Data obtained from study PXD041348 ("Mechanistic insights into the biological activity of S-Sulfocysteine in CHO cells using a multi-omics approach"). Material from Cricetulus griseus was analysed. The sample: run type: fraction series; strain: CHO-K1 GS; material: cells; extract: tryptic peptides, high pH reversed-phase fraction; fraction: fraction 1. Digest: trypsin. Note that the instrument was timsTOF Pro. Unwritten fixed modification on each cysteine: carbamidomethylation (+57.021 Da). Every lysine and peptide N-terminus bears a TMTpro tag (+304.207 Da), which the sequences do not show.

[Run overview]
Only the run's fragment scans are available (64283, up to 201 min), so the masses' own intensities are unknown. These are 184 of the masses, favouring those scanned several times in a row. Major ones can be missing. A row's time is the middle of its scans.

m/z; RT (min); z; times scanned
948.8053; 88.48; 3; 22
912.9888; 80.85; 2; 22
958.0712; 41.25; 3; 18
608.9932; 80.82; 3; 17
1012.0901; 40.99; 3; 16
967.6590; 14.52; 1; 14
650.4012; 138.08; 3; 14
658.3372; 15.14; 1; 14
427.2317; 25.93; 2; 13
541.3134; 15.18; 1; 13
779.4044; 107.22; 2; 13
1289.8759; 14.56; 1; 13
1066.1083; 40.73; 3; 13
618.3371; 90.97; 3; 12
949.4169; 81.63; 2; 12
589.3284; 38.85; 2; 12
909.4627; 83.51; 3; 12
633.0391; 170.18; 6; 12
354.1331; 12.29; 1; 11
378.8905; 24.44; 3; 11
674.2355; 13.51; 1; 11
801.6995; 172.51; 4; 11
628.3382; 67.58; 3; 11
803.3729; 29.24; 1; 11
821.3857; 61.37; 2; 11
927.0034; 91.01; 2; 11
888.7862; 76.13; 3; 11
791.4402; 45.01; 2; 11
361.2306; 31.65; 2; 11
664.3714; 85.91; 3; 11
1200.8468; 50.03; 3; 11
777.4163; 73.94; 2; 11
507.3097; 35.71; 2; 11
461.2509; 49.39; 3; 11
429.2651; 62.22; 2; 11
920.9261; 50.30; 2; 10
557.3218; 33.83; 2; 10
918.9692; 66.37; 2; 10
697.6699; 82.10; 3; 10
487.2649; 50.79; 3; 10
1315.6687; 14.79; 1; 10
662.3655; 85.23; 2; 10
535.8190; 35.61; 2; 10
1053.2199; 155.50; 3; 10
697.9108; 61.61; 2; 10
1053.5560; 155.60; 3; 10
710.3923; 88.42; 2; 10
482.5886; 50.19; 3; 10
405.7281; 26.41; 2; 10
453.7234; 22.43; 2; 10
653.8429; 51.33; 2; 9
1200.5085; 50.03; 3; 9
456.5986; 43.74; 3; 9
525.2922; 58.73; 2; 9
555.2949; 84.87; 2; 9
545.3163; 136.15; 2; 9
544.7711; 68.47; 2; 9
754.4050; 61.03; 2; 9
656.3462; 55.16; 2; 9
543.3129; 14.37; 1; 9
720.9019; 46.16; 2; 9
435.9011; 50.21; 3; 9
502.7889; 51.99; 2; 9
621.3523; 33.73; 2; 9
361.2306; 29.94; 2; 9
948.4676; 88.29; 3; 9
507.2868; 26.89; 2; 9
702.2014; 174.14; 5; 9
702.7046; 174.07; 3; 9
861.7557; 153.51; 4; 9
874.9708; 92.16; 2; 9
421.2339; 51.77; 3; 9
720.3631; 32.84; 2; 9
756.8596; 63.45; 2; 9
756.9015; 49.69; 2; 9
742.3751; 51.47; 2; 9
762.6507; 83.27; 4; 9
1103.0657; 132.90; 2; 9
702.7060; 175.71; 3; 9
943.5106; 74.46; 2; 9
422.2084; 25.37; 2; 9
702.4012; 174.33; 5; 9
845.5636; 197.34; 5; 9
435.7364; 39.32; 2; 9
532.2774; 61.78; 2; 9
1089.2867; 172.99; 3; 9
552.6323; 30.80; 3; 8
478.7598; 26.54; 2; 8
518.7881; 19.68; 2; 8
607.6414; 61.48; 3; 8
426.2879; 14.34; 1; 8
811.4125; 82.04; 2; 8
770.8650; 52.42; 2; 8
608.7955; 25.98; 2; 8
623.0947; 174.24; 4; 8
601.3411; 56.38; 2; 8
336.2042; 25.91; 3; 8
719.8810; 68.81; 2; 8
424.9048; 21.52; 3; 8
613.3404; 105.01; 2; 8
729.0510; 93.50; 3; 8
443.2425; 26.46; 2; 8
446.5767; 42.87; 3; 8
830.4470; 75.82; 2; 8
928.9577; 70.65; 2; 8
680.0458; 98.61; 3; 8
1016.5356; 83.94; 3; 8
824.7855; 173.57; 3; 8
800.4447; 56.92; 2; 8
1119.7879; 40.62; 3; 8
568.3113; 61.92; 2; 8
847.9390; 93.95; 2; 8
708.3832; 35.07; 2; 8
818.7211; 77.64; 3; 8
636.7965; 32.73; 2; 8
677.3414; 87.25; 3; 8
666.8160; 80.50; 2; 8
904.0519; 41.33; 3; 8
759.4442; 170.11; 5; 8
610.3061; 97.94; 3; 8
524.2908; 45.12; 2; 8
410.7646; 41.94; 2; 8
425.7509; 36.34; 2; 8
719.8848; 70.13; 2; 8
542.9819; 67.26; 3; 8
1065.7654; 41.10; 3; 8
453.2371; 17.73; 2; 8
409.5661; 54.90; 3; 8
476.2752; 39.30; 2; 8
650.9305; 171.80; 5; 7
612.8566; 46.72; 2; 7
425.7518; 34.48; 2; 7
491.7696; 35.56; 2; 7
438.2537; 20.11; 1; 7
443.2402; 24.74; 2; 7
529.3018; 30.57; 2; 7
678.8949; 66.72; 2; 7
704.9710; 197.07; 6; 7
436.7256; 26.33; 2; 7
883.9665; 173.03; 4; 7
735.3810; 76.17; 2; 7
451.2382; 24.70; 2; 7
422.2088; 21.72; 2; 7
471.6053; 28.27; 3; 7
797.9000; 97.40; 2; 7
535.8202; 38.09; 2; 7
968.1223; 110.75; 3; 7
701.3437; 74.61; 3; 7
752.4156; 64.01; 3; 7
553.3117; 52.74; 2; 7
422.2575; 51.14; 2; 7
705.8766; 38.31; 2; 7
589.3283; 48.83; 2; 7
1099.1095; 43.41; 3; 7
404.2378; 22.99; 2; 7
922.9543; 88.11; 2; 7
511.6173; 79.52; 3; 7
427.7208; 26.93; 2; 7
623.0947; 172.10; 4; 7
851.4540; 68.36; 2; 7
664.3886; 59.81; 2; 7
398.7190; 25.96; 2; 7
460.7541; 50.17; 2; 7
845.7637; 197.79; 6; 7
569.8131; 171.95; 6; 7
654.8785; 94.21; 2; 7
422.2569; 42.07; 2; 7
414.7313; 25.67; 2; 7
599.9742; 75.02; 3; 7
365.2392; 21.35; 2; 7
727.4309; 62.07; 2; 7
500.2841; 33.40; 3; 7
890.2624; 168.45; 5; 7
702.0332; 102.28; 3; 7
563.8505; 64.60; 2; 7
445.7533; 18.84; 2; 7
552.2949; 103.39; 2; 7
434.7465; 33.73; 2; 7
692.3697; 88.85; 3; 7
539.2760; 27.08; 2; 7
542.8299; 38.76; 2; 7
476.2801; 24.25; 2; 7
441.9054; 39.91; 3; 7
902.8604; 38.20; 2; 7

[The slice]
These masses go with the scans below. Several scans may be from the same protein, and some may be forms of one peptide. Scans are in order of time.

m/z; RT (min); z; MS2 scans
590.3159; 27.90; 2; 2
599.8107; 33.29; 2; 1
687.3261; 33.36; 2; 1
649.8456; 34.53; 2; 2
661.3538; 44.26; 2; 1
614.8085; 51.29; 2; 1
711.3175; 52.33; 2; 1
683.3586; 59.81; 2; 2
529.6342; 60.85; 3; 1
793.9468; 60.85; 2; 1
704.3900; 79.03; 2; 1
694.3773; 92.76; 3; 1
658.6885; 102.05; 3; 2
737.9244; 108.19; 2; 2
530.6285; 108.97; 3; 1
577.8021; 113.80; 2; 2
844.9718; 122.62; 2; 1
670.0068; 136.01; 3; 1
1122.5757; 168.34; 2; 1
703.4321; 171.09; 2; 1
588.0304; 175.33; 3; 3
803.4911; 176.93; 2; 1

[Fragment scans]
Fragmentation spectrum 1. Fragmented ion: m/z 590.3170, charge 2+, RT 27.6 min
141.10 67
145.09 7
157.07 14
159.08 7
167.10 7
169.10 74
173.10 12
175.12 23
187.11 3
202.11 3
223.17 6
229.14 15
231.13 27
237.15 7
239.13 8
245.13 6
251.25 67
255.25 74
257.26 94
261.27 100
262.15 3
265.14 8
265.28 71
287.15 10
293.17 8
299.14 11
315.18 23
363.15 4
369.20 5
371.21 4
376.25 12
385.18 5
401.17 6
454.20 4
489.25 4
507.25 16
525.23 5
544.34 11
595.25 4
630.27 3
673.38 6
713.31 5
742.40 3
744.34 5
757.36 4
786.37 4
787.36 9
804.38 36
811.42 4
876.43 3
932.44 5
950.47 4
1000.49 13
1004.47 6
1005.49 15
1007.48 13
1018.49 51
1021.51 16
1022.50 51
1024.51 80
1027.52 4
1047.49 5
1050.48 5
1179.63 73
Peak identities: 175.12 y1 +R; 262.15 y2 +S; 507.25 y5 +SSA; 804.38 y8 +PAE; 376.25 b1 +A; 544.34 b3 +PA; 673.38 b4 +E; 315.18 y3-18; 489.25 y5-18; 786.37 y8-18; 787.36 y8-17; 742.40 b5-18; 1179.63 precursor
Proposed peptide: APAESSASR - fairly high
Protein: DNA polymerase delta subunit 3 (H671_3g8896, A0A061IHA4)

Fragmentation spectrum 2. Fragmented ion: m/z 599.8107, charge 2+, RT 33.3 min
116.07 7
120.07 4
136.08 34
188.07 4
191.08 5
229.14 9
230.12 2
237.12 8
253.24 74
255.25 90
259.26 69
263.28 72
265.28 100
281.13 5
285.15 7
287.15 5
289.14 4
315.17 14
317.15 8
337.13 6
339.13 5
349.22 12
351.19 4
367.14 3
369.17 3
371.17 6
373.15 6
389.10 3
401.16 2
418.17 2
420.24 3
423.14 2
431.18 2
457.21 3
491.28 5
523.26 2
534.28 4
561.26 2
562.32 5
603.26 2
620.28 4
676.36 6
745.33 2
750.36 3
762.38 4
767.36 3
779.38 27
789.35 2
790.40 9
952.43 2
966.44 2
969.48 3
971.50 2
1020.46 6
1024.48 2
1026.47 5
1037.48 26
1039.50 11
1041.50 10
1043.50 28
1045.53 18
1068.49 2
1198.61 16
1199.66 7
Peak identities: 523.26 y4; 779.38 y7 +AAN; 420.24 b1 +D; 491.28 b2 +A; 562.32 b3 +A; 676.36 b4 +N; 790.40 b5 +N; 1024.48 b7 +YA; 620.28 y5-17; 1198.61 precursor; 136.08 imm. Y
Proposed peptide: DAANNYAR - medium
Protein: Tubulin alpha-1A chain (TUBA1A, P68362) (or a close relative), if the peptide is right

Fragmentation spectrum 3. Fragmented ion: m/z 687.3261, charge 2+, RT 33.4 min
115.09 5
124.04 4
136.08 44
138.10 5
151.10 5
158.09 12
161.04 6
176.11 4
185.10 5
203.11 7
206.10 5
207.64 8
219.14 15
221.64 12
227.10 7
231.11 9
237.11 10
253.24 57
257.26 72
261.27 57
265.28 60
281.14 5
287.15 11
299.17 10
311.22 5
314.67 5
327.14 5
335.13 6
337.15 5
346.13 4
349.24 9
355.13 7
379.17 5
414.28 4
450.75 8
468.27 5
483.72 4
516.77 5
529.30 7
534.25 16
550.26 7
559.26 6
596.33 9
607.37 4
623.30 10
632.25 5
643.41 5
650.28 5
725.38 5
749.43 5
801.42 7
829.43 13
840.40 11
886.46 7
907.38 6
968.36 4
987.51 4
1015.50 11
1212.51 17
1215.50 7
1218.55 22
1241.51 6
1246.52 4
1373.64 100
Peak identities: 534.25 y4; 468.27 b1 +Y; 596.33 b2 +Q; 725.38 b3 +E; 840.40 b4 +D; 158.09 y1-17; 1373.64 precursor; 136.08 imm. Y
Proposed peptide: YQEDCQAR - fairly high
Protein: LOW QUALITY PROTEIN: ubinuclein-2 isoform X2 (Ubn2, A0A9J7F4N8)

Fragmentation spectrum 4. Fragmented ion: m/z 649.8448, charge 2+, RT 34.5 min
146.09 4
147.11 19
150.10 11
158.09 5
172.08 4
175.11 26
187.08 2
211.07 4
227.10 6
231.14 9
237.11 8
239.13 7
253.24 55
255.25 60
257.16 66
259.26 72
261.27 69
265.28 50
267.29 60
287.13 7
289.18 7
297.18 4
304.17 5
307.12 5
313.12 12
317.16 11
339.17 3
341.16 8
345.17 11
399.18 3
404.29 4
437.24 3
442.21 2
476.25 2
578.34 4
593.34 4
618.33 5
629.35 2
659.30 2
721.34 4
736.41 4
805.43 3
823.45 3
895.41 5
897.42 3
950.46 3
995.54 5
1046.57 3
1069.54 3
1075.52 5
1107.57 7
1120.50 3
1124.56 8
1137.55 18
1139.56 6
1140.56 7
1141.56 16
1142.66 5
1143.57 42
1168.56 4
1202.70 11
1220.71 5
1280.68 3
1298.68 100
Peak identities: 476.25 y4; 721.34 y7 +ASS; 895.41 y9 +SS; 404.29 b1 +V; 578.34 b3 +SS; 736.41 b5 +AS; 823.45 b6 +S; 995.54 b8 +TA; 1124.56 b9 +E; 158.09 y1-17; 287.13 y2-17; 805.43 b6-18; 1298.68 precursor
Proposed peptide: VSSASSTAER - fairly high
Protein: Afadin (Afdn, A0A8C2LYR5)

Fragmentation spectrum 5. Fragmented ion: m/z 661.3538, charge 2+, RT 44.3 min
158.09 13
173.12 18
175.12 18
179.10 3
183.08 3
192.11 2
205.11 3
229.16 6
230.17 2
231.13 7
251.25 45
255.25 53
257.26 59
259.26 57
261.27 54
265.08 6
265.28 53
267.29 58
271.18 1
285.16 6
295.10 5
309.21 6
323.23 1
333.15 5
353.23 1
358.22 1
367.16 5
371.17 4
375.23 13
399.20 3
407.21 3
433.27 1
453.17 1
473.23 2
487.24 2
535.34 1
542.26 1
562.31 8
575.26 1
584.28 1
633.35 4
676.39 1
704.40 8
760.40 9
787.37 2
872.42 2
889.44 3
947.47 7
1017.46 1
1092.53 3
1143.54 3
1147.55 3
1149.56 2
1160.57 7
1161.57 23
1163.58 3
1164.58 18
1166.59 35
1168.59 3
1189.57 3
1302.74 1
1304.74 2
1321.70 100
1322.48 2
Peak identities: 175.12 y1 +R; 375.23 y3 +SL; 760.40 y7; 889.44 y8 +E; 433.27 b1 +Q; 562.31 b2 +E; 633.35 b3 +A; 704.40 b4 +A; 947.47 b6 +QD; 158.09 y1-17; 271.18 y2-17; 676.39 a4; 1321.70 precursor
Proposed peptide: QEAAQDSLR - fairly high
Protein: Torsin-1A-interacting protein 1 (LOC100755074, G3H7J2)

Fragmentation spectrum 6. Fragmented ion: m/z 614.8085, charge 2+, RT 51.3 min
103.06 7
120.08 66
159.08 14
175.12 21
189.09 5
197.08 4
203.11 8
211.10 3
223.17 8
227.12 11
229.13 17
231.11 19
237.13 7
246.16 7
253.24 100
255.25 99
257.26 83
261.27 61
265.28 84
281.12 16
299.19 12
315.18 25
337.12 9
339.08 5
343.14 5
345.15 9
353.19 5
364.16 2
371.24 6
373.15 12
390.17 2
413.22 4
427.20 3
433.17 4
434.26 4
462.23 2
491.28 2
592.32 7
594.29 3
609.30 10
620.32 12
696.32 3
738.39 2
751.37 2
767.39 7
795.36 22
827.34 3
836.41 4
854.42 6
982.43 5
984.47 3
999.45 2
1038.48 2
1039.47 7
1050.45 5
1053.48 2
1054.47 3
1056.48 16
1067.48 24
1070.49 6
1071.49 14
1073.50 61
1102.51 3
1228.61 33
Peak identities: 175.12 y1 +R; 246.16 y2 +A; 462.23 y4 +SE; 609.30 y5 +F; 795.36 y7 +GE; 434.26 b1 +E; 491.28 b2 +G; 620.32 b3 +E; 767.39 b4 +F; 854.42 b5 +S; 229.13 y2-17; 836.41 b5-18; 1228.61 precursor; 120.08 imm. F
Proposed peptide: EGEFSEAR - fairly high
Protein: Tubulin alpha-1A chain (TUBA1A, P68362) (or a close relative)

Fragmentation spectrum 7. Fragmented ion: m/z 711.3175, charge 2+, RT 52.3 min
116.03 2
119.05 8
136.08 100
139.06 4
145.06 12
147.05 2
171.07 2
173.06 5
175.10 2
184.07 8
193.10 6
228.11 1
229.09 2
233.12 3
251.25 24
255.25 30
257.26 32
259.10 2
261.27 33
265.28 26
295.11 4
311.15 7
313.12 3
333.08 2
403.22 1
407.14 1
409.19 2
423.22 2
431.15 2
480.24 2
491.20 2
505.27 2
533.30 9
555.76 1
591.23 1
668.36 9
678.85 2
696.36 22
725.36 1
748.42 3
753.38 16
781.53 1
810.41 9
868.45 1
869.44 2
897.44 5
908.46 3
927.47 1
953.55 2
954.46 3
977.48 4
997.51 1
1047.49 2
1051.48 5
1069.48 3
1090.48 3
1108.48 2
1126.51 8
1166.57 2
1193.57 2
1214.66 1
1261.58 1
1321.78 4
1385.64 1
Peak identities: no ion series assigned
Proposed peptide: not identified

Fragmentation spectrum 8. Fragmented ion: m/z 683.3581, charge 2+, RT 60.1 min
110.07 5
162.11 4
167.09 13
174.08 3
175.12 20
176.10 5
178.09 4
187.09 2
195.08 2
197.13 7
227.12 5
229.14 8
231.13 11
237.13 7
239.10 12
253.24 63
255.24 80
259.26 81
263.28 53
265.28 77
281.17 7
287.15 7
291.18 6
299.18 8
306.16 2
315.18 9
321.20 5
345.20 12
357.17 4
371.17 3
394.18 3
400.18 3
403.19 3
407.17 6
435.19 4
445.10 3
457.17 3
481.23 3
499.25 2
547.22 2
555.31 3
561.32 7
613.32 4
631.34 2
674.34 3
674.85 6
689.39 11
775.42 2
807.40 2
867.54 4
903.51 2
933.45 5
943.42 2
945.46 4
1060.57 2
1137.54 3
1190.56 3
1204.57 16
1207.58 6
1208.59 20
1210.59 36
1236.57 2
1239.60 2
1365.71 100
Peak identities: 175.12 y1 +R; 306.16 y2 +M; 403.19 y6^2; 933.45 y7 +Q; 689.39 b3 +QQQ; 1060.57 b6 +LEE; 547.22 y4-17; 674.34 precursor-18^2; 674.85 precursor-17^2; 1365.71 precursor
Proposed peptide: QQQLEEMR - fairly high
Protein: Afadin (Afdn, A0A8C2LYR5)

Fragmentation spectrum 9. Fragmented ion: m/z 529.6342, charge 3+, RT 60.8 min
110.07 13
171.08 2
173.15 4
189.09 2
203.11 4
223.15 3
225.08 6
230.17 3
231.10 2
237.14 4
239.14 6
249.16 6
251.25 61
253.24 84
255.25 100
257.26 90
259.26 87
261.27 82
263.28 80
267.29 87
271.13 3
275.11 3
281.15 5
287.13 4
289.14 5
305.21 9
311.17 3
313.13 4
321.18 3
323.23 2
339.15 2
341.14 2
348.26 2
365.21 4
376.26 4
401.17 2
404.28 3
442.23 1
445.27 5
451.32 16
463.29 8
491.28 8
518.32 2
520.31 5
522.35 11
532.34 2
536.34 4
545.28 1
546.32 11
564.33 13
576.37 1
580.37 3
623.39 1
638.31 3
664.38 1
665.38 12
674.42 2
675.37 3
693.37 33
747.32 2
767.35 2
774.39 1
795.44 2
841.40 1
Peak identities: 451.32 y1 +K; 522.35 y2 +A; 623.39 y3 +T; 795.44 y5 +GD; 376.26 b1 +A; 463.29 b2 +S; 564.33 b3 +T; 693.37 b4 +E; 445.27 b2-18; 546.32 b3-18; 675.37 b4-18; 348.26 a1; 536.34 a3; 665.38 a4
Proposed peptide: ASTEVGDTAK - fairly high
Protein: Adenylate kinase 4, mitochondrial (Ak4, A0A8C2LFD7)

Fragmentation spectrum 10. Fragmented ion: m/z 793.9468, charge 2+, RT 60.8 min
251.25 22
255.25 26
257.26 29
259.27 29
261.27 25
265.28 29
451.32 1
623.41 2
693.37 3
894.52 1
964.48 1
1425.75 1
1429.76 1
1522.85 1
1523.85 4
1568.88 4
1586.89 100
The same neutral mass as scan 9, at another charge and at about the same time. Shared peaks include that scan's b4, y1 and y3.
Peak identities: 451.32 y1 +K; 623.41 y3 +TA; 894.52 y6 +VGD; 693.37 b4; 964.48 b7 +VGD; 1586.89 precursor
Proposed peptide: ASTEVGDTAK - fairly high
Protein: Adenylate kinase 4, mitochondrial (Ak4, A0A8C2LFD7)

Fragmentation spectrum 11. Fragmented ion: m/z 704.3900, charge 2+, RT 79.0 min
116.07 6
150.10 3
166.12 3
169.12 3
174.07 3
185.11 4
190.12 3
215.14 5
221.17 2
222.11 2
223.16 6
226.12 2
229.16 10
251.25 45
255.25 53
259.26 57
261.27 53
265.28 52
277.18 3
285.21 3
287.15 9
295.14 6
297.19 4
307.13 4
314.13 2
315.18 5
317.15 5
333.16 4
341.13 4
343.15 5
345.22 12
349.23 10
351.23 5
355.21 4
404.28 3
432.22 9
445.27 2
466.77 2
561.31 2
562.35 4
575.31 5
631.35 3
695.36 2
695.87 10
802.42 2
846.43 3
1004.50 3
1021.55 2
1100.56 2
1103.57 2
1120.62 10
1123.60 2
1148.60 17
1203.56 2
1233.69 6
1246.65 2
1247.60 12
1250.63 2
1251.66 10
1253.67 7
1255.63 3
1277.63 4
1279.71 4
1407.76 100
Peak identities: 432.22 y4; 846.43 y8; 1004.50 y10 +SA; 404.28 b1 +V; 562.35 b3 +SA; 1233.69 b10; 695.87 precursor-17^2
Proposed peptide: VSAVSIDGAER - fairly high
Protein: Torsin-1A-interacting protein 1 (LOC100755074, G3H7J2)

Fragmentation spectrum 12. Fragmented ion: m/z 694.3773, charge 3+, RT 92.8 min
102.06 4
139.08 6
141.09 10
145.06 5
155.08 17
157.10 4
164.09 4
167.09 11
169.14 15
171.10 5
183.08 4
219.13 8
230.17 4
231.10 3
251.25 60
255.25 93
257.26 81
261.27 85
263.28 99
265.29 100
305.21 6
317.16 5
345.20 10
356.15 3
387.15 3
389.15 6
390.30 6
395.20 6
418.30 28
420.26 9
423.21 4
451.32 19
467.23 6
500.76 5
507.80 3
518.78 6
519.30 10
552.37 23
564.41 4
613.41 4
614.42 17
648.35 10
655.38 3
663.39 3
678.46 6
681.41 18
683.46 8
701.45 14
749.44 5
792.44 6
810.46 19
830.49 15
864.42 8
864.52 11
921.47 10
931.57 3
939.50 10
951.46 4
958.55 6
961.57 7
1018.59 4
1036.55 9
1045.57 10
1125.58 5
Peak identities: 451.32 y1 +K; 552.37 y2 +T; 681.41 y3 +E; 810.46 y4 +E; 939.50 y5 +E; 1036.55 y6 +P; 518.78 y6^2; 418.30 b1 +L; 614.42 b3 +PV; 701.45 b4 +S; 830.49 b5 +E; 958.55 b7 +AG; 663.39 y3-18; 792.44 y4-18; 390.30 a1; 356.15 internal-PEE; 305.21 cleaved tag
Proposed peptide: LPVSEAGSPEEETK - high
Protein: Torsin-1A-interacting protein 1 (LOC100755074, G3H7J2)

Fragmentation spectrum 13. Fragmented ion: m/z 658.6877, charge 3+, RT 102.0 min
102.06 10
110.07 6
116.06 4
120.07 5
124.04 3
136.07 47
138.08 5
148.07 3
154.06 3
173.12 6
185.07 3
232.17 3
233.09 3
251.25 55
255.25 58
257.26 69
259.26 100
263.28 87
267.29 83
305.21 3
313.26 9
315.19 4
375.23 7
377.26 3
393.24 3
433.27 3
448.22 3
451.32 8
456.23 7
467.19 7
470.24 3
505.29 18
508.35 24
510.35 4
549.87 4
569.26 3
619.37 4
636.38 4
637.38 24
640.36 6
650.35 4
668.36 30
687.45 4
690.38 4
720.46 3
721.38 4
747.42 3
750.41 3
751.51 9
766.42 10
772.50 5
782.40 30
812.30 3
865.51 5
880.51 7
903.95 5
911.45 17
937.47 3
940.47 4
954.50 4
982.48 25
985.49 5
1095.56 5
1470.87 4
Peak identities: 451.32 y1 +K; 508.35 y2 +G; 637.38 y3 +E; 766.42 y4 +E; 505.29 b2 +AE; 668.36 b3 +Y; 782.40 b4 +N; 911.45 b5 +E; 982.48 b6 +A; 1095.56 b7 +L; 619.37 y3-18; 650.35 b3-18; 640.36 a3; 102.06 imm. E; 136.07 imm. Y; 305.21 cleaved tag
Proposed peptide: AEYNEALLEEGK - fairly high
Protein: Receptor-interacting serine/threonine-protein kinase 1 (Ripk1, A0A8C2QHS8)

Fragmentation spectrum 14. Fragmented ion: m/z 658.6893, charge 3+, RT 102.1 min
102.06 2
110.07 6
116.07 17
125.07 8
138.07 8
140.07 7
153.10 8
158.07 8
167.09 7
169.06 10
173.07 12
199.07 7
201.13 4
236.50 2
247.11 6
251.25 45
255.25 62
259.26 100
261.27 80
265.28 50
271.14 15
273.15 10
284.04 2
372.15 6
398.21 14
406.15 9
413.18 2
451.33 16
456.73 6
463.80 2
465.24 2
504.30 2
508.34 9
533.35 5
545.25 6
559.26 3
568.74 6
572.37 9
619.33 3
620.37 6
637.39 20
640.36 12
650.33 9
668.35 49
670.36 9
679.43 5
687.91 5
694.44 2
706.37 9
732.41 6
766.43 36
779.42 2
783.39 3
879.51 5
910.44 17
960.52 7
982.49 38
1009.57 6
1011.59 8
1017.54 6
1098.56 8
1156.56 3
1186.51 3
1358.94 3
The same precursor as scan 13 and at about the same time. Recurring here: that scan's b3, b6, y2, y3 and y4.
Peak identities: 508.34 y2 +GK; 637.39 y3 +E; 766.43 y4 +E; 879.51 y5 +L; 668.35 b3 +AEY; 982.49 b6 +NEA; 640.36 a3
Proposed peptide: AEYNEALLEEGK - fairly high
Protein: Receptor-interacting serine/threonine-protein kinase 1 (Ripk1, A0A8C2QHS8)

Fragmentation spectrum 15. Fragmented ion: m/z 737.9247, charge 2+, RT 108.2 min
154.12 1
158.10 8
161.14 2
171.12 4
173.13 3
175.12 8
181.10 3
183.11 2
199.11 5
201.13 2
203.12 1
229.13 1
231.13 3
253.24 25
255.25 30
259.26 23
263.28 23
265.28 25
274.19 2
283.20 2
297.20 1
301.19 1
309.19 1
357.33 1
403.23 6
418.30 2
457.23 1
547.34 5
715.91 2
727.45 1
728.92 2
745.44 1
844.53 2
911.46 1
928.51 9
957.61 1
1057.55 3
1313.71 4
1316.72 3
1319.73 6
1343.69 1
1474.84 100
Peak identities: 175.12 y1 +R; 274.19 y2 +V; 403.23 y3 +E; 928.51 y8; 1057.55 y9 +E; 418.30 b1 +L; 547.34 b2 +E; 745.44 b4 +PT; 158.10 y1-17; 728.92 precursor-18^2; 1474.84 precursor
Proposed peptide: LEPTVIDEVR - fairly high
Protein: Tubulin alpha-1A chain (TUBA1A, P68362) (or a close relative)

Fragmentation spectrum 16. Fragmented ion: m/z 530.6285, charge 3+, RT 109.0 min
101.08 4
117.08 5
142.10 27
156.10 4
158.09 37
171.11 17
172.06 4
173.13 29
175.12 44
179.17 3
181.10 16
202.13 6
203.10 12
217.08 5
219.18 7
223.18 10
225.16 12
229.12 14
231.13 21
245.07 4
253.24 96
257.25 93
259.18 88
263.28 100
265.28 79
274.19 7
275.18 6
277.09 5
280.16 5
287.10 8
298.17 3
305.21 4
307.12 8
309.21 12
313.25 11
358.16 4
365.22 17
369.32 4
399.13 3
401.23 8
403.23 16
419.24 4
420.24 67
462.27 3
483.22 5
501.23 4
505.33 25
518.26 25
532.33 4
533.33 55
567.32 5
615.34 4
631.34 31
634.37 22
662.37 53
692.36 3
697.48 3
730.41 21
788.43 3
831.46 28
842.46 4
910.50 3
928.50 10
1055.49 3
Against scan 15, this peptide measures about 115.03 Da heavier. Shared peaks include scan 15's y1, y2, y3 and y8. Moved by the same mass: scan 15's b1 to 533.33 (b2 here), b2 to 662.37 (b3 here).
Peak identities: 175.12 y1 +R; 274.19 y2 +V; 403.23 y3 +E; 518.26 y4 +D; 631.34 y5 +I; 730.41 y6 +V; 831.46 y7 +T; 928.50 y8 +P; 420.24 b1 +D; 533.33 b2 +L; 662.37 b3 +E; 158.09 y1-17; 501.23 y4-17; 910.50 y8-18; 842.46 b5-18; 505.33 a2; 634.37 a3; 358.16 internal-IDE; 305.21 cleaved tag
Proposed peptide: DLEPTVIDEVR - high
Protein: Tubulin alpha-1A chain (TUBA1A, P68362) (or a close relative)

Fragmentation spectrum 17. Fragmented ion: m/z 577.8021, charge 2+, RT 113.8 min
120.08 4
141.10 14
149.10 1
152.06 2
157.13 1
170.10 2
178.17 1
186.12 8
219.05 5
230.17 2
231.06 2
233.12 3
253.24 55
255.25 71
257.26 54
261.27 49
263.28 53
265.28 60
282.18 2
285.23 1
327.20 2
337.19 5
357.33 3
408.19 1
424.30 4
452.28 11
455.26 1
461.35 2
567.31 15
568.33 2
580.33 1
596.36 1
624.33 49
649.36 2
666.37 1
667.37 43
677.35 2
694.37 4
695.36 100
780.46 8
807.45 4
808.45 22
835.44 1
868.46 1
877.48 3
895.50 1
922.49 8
Peak identities: 233.12 y2 +VD; 452.28 b1 +F; 567.31 b2 +D; 624.33 b3 +G; 695.36 b4 +A; 808.45 b5 +L; 922.49 b6 +N; 677.35 b4-18; 667.37 a4; 780.46 a5; 327.20 internal-LNV; 120.08 imm. F
Proposed peptide: FDGALNVD - high
Protein: Tubulin alpha-1A chain (TUBA1A, P68362) (or a close relative)

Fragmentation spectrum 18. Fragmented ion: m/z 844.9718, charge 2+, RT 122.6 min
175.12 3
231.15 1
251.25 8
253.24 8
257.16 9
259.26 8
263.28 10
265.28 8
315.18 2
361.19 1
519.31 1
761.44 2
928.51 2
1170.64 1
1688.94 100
Relative to scan 16, the neutral mass is about 99.07 Da heavier. Shared peaks include that scan's y1 and y8. Shifted by that mass: scan 16's b1 to 519.31 (b2 here), b3 to 761.44 (b4 here).
Peak identities: 175.12 y1 +R; 928.51 y8; 1170.64 y10 +LE; 519.31 b2 +VD; 761.44 b4 +LE; 257.16 y2-17; 1688.94 precursor
Proposed peptide: VDLEPTVIDEVR - fairly high
Protein: Tubulin alpha-1A chain (TUBA1A, P68362) (or a close relative)

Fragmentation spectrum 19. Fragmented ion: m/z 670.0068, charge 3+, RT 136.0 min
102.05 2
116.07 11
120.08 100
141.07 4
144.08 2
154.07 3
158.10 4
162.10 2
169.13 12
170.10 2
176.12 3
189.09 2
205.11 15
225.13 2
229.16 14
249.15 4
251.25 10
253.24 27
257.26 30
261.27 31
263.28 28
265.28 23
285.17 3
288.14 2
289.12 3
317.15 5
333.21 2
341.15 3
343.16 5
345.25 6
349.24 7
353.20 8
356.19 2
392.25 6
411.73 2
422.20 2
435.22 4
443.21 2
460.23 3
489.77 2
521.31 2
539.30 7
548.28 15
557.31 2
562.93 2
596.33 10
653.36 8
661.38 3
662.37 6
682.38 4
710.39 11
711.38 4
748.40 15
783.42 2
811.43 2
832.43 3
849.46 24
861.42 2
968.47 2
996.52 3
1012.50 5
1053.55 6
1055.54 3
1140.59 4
Peak identities: 548.28 y4; 661.38 y5 +L; 748.40 y6 +S; 849.46 y7 +T; 996.52 y8 +F; 1053.55 y9 +G; 1140.59 y10 +S; 392.25 b1 +S; 596.33 b3 +FG; 653.36 b4 +G; 710.39 b5 +G; 811.43 b6 +T; 1012.50 b9 +GSG; 158.10 y1-17; 832.43 y7-17; 521.31 b2-18; 120.08 imm. F
Proposed peptide: SFGGGTGSGFTSLLMER - high
Protein: Tubulin alpha-1A chain (TUBA1A, P68362) (or a close relative)

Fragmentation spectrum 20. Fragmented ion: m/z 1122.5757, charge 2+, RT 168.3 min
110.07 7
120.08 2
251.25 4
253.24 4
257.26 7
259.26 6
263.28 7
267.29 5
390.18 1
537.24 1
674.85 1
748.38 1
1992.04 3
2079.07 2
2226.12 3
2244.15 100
Peak identities: 390.18 y3 +HSF; 537.24 y4 +F; 1992.04 b15; 2079.07 b16 +S; 2244.15 precursor; 110.07 imm. H; 120.08 imm. F
Proposed peptide: LADQCTGLQGFLVFHSF - fairly high
Protein: Tubulin alpha-1A chain (TUBA1A, P68362) (or a close relative)

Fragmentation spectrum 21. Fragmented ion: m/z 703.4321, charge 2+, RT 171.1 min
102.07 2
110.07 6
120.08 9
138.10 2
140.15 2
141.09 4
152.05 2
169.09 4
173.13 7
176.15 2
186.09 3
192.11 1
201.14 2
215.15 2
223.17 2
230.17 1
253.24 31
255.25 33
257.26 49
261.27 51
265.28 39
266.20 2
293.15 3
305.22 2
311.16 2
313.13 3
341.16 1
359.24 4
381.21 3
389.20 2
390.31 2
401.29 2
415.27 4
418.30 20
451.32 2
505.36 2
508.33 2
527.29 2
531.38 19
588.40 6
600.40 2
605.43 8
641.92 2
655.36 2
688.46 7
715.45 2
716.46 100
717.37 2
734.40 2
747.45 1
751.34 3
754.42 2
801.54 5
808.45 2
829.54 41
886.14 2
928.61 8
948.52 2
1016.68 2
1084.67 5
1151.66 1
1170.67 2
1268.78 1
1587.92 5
Peak identities: 418.30 b1 +L; 531.38 b2 +I; 588.40 b3 +G; 716.46 b4 +Q; 829.54 b5 +I; 928.61 b6 +V; 1084.67 b8-18; 688.46 a4; 801.54 a5; 389.20 internal-SSIT
Proposed peptide: LIGQIVSSITA - high
Protein: Tubulin alpha-1A chain (TUBA1A, P68362)

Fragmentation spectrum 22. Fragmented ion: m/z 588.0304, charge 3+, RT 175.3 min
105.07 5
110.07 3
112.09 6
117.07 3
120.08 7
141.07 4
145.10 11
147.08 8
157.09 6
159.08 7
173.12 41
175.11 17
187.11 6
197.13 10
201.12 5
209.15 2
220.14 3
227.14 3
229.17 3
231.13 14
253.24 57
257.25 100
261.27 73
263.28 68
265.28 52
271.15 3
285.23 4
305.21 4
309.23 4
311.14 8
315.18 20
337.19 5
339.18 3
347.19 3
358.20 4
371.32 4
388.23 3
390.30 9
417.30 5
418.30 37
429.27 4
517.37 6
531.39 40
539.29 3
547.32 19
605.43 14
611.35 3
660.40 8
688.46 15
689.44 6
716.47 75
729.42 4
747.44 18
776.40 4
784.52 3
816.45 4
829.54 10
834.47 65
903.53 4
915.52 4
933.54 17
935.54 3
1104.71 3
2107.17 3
Against scan 21, this peptide measures about 356.22 Da heavier. Recurring here: that scan's b1, b2, b4 and b5.
Peak identities: 547.32 y5; 660.40 y6 +I; 747.44 y7 +S; 834.47 y8 +S; 933.54 y9 +V; 418.30 b1 +L; 531.39 b2 +I; 716.47 b4 +GQ; 829.54 b5 +I; 729.42 y7-18; 816.45 y8-18; 915.52 y9-18; 390.30 a1; 688.46 a4; 112.09 imm. R-17
Proposed peptide: LIGQIVSSITASLR - high
Protein: Tubulin alpha-1A chain (TUBA1A, P68362)

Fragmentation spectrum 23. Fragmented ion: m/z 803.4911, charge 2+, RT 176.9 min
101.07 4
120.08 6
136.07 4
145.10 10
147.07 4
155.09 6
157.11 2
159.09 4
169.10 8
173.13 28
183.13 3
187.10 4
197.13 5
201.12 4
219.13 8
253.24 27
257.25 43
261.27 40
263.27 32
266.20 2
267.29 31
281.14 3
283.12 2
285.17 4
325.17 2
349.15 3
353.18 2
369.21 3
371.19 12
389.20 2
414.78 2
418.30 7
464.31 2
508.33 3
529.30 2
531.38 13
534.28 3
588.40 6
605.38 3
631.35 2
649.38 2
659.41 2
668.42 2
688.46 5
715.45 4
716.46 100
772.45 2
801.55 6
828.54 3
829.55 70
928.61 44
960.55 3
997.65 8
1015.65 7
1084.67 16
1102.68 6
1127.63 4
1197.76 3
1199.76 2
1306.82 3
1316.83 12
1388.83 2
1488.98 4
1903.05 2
Against scan 22, the neutral mass is about 156.10 Da lighter. Recurring here: scan 22's b1, b2, b4 and b5.
Peak identities: 219.13 y2 +SL; 418.30 b1 +L; 531.38 b2 +I; 588.40 b3 +G; 716.46 b4 +Q; 829.55 b5 +I; 928.61 b6 +V; 1015.65 b7 +S; 1102.68 b8 +S; 201.12 y2-18; 1084.67 b8-18; 1197.76 b9-18; 801.55 a5
Proposed peptide: LIGQIVSSITASL - high
Protein: Tubulin alpha-1A chain (TUBA1A, P68362)

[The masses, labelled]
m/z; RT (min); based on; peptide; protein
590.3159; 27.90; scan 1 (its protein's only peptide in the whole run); APAESSASR; DNA polymerase delta subunit 3 (A0A061IHA4) (rests on one peptide)
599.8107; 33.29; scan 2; DAANNYAR (uncertain); TUBA1A (or a close relative), if the peptide is right
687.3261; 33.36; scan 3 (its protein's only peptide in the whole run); YQEDCQAR; Ubn2 (rests on one peptide)
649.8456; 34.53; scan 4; VSSASSTAER; Afdn
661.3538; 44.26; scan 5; QEAAQDSLR; Torsin-1A-interacting protein 1 (G3H7J2)
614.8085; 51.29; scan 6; EGEFSEAR; TUBA1A (or a close relative)
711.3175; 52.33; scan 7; unassigned; -
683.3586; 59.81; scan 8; QQQLEEMR; Afdn
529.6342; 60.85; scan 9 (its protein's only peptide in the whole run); ASTEVGDTAK; Ak4 (rests on one peptide)
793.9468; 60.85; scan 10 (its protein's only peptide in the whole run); ASTEVGDTAK; Ak4 (rests on one peptide)
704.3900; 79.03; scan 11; VSAVSIDGAER; Torsin-1A-interacting protein 1 (G3H7J2)
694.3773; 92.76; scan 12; LPVSEAGSPEEETK; Torsin-1A-interacting protein 1 (G3H7J2)
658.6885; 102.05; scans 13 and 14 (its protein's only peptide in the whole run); AEYNEALLEEGK; Ripk1 (rests on one peptide)
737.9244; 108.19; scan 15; LEPTVIDEVR; TUBA1A (or a close relative)
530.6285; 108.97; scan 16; DLEPTVIDEVR; TUBA1A (or a close relative)
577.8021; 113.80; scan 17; FDGALNVD; TUBA1A (or a close relative)
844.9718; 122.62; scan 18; VDLEPTVIDEVR; TUBA1A (or a close relative)
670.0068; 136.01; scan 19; SFGGGTGSGFTSLLMER; TUBA1A (or a close relative)
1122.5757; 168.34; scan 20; LADQCTGLQGFLVFHSF; TUBA1A (or a close relative)
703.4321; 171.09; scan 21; LIGQIVSSITA; TUBA1A
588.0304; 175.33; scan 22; LIGQIVSSITASLR; TUBA1A
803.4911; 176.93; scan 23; LIGQIVSSITASL; TUBA1A

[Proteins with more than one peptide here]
- Scans 4 and 8: 2 peptides of Afadin (Afdn, A0A8C2LYR5). These scans cover residues 560-569 and 1618-1625 of its 1828 residues.
- Scans 5, 11 and 12: 3 peptides of Torsin-1A-interacting protein 1 (LOC100755074, G3H7J2). These scans cover residues 190-203, 209-217 and 334-344 of its 479 residues.
- Scans 6, 15, 16, 17, 18, 19, 20, 21, 22 and 23: 10 peptides of Tubulin alpha-1A chain (TUBA1A, P68362). These scans cover residues 68-79, 125-156, 230-251 and 415-422 of its 451 residues. 7 of the peptides could also come from a close relative. Scan 2 may belong here too.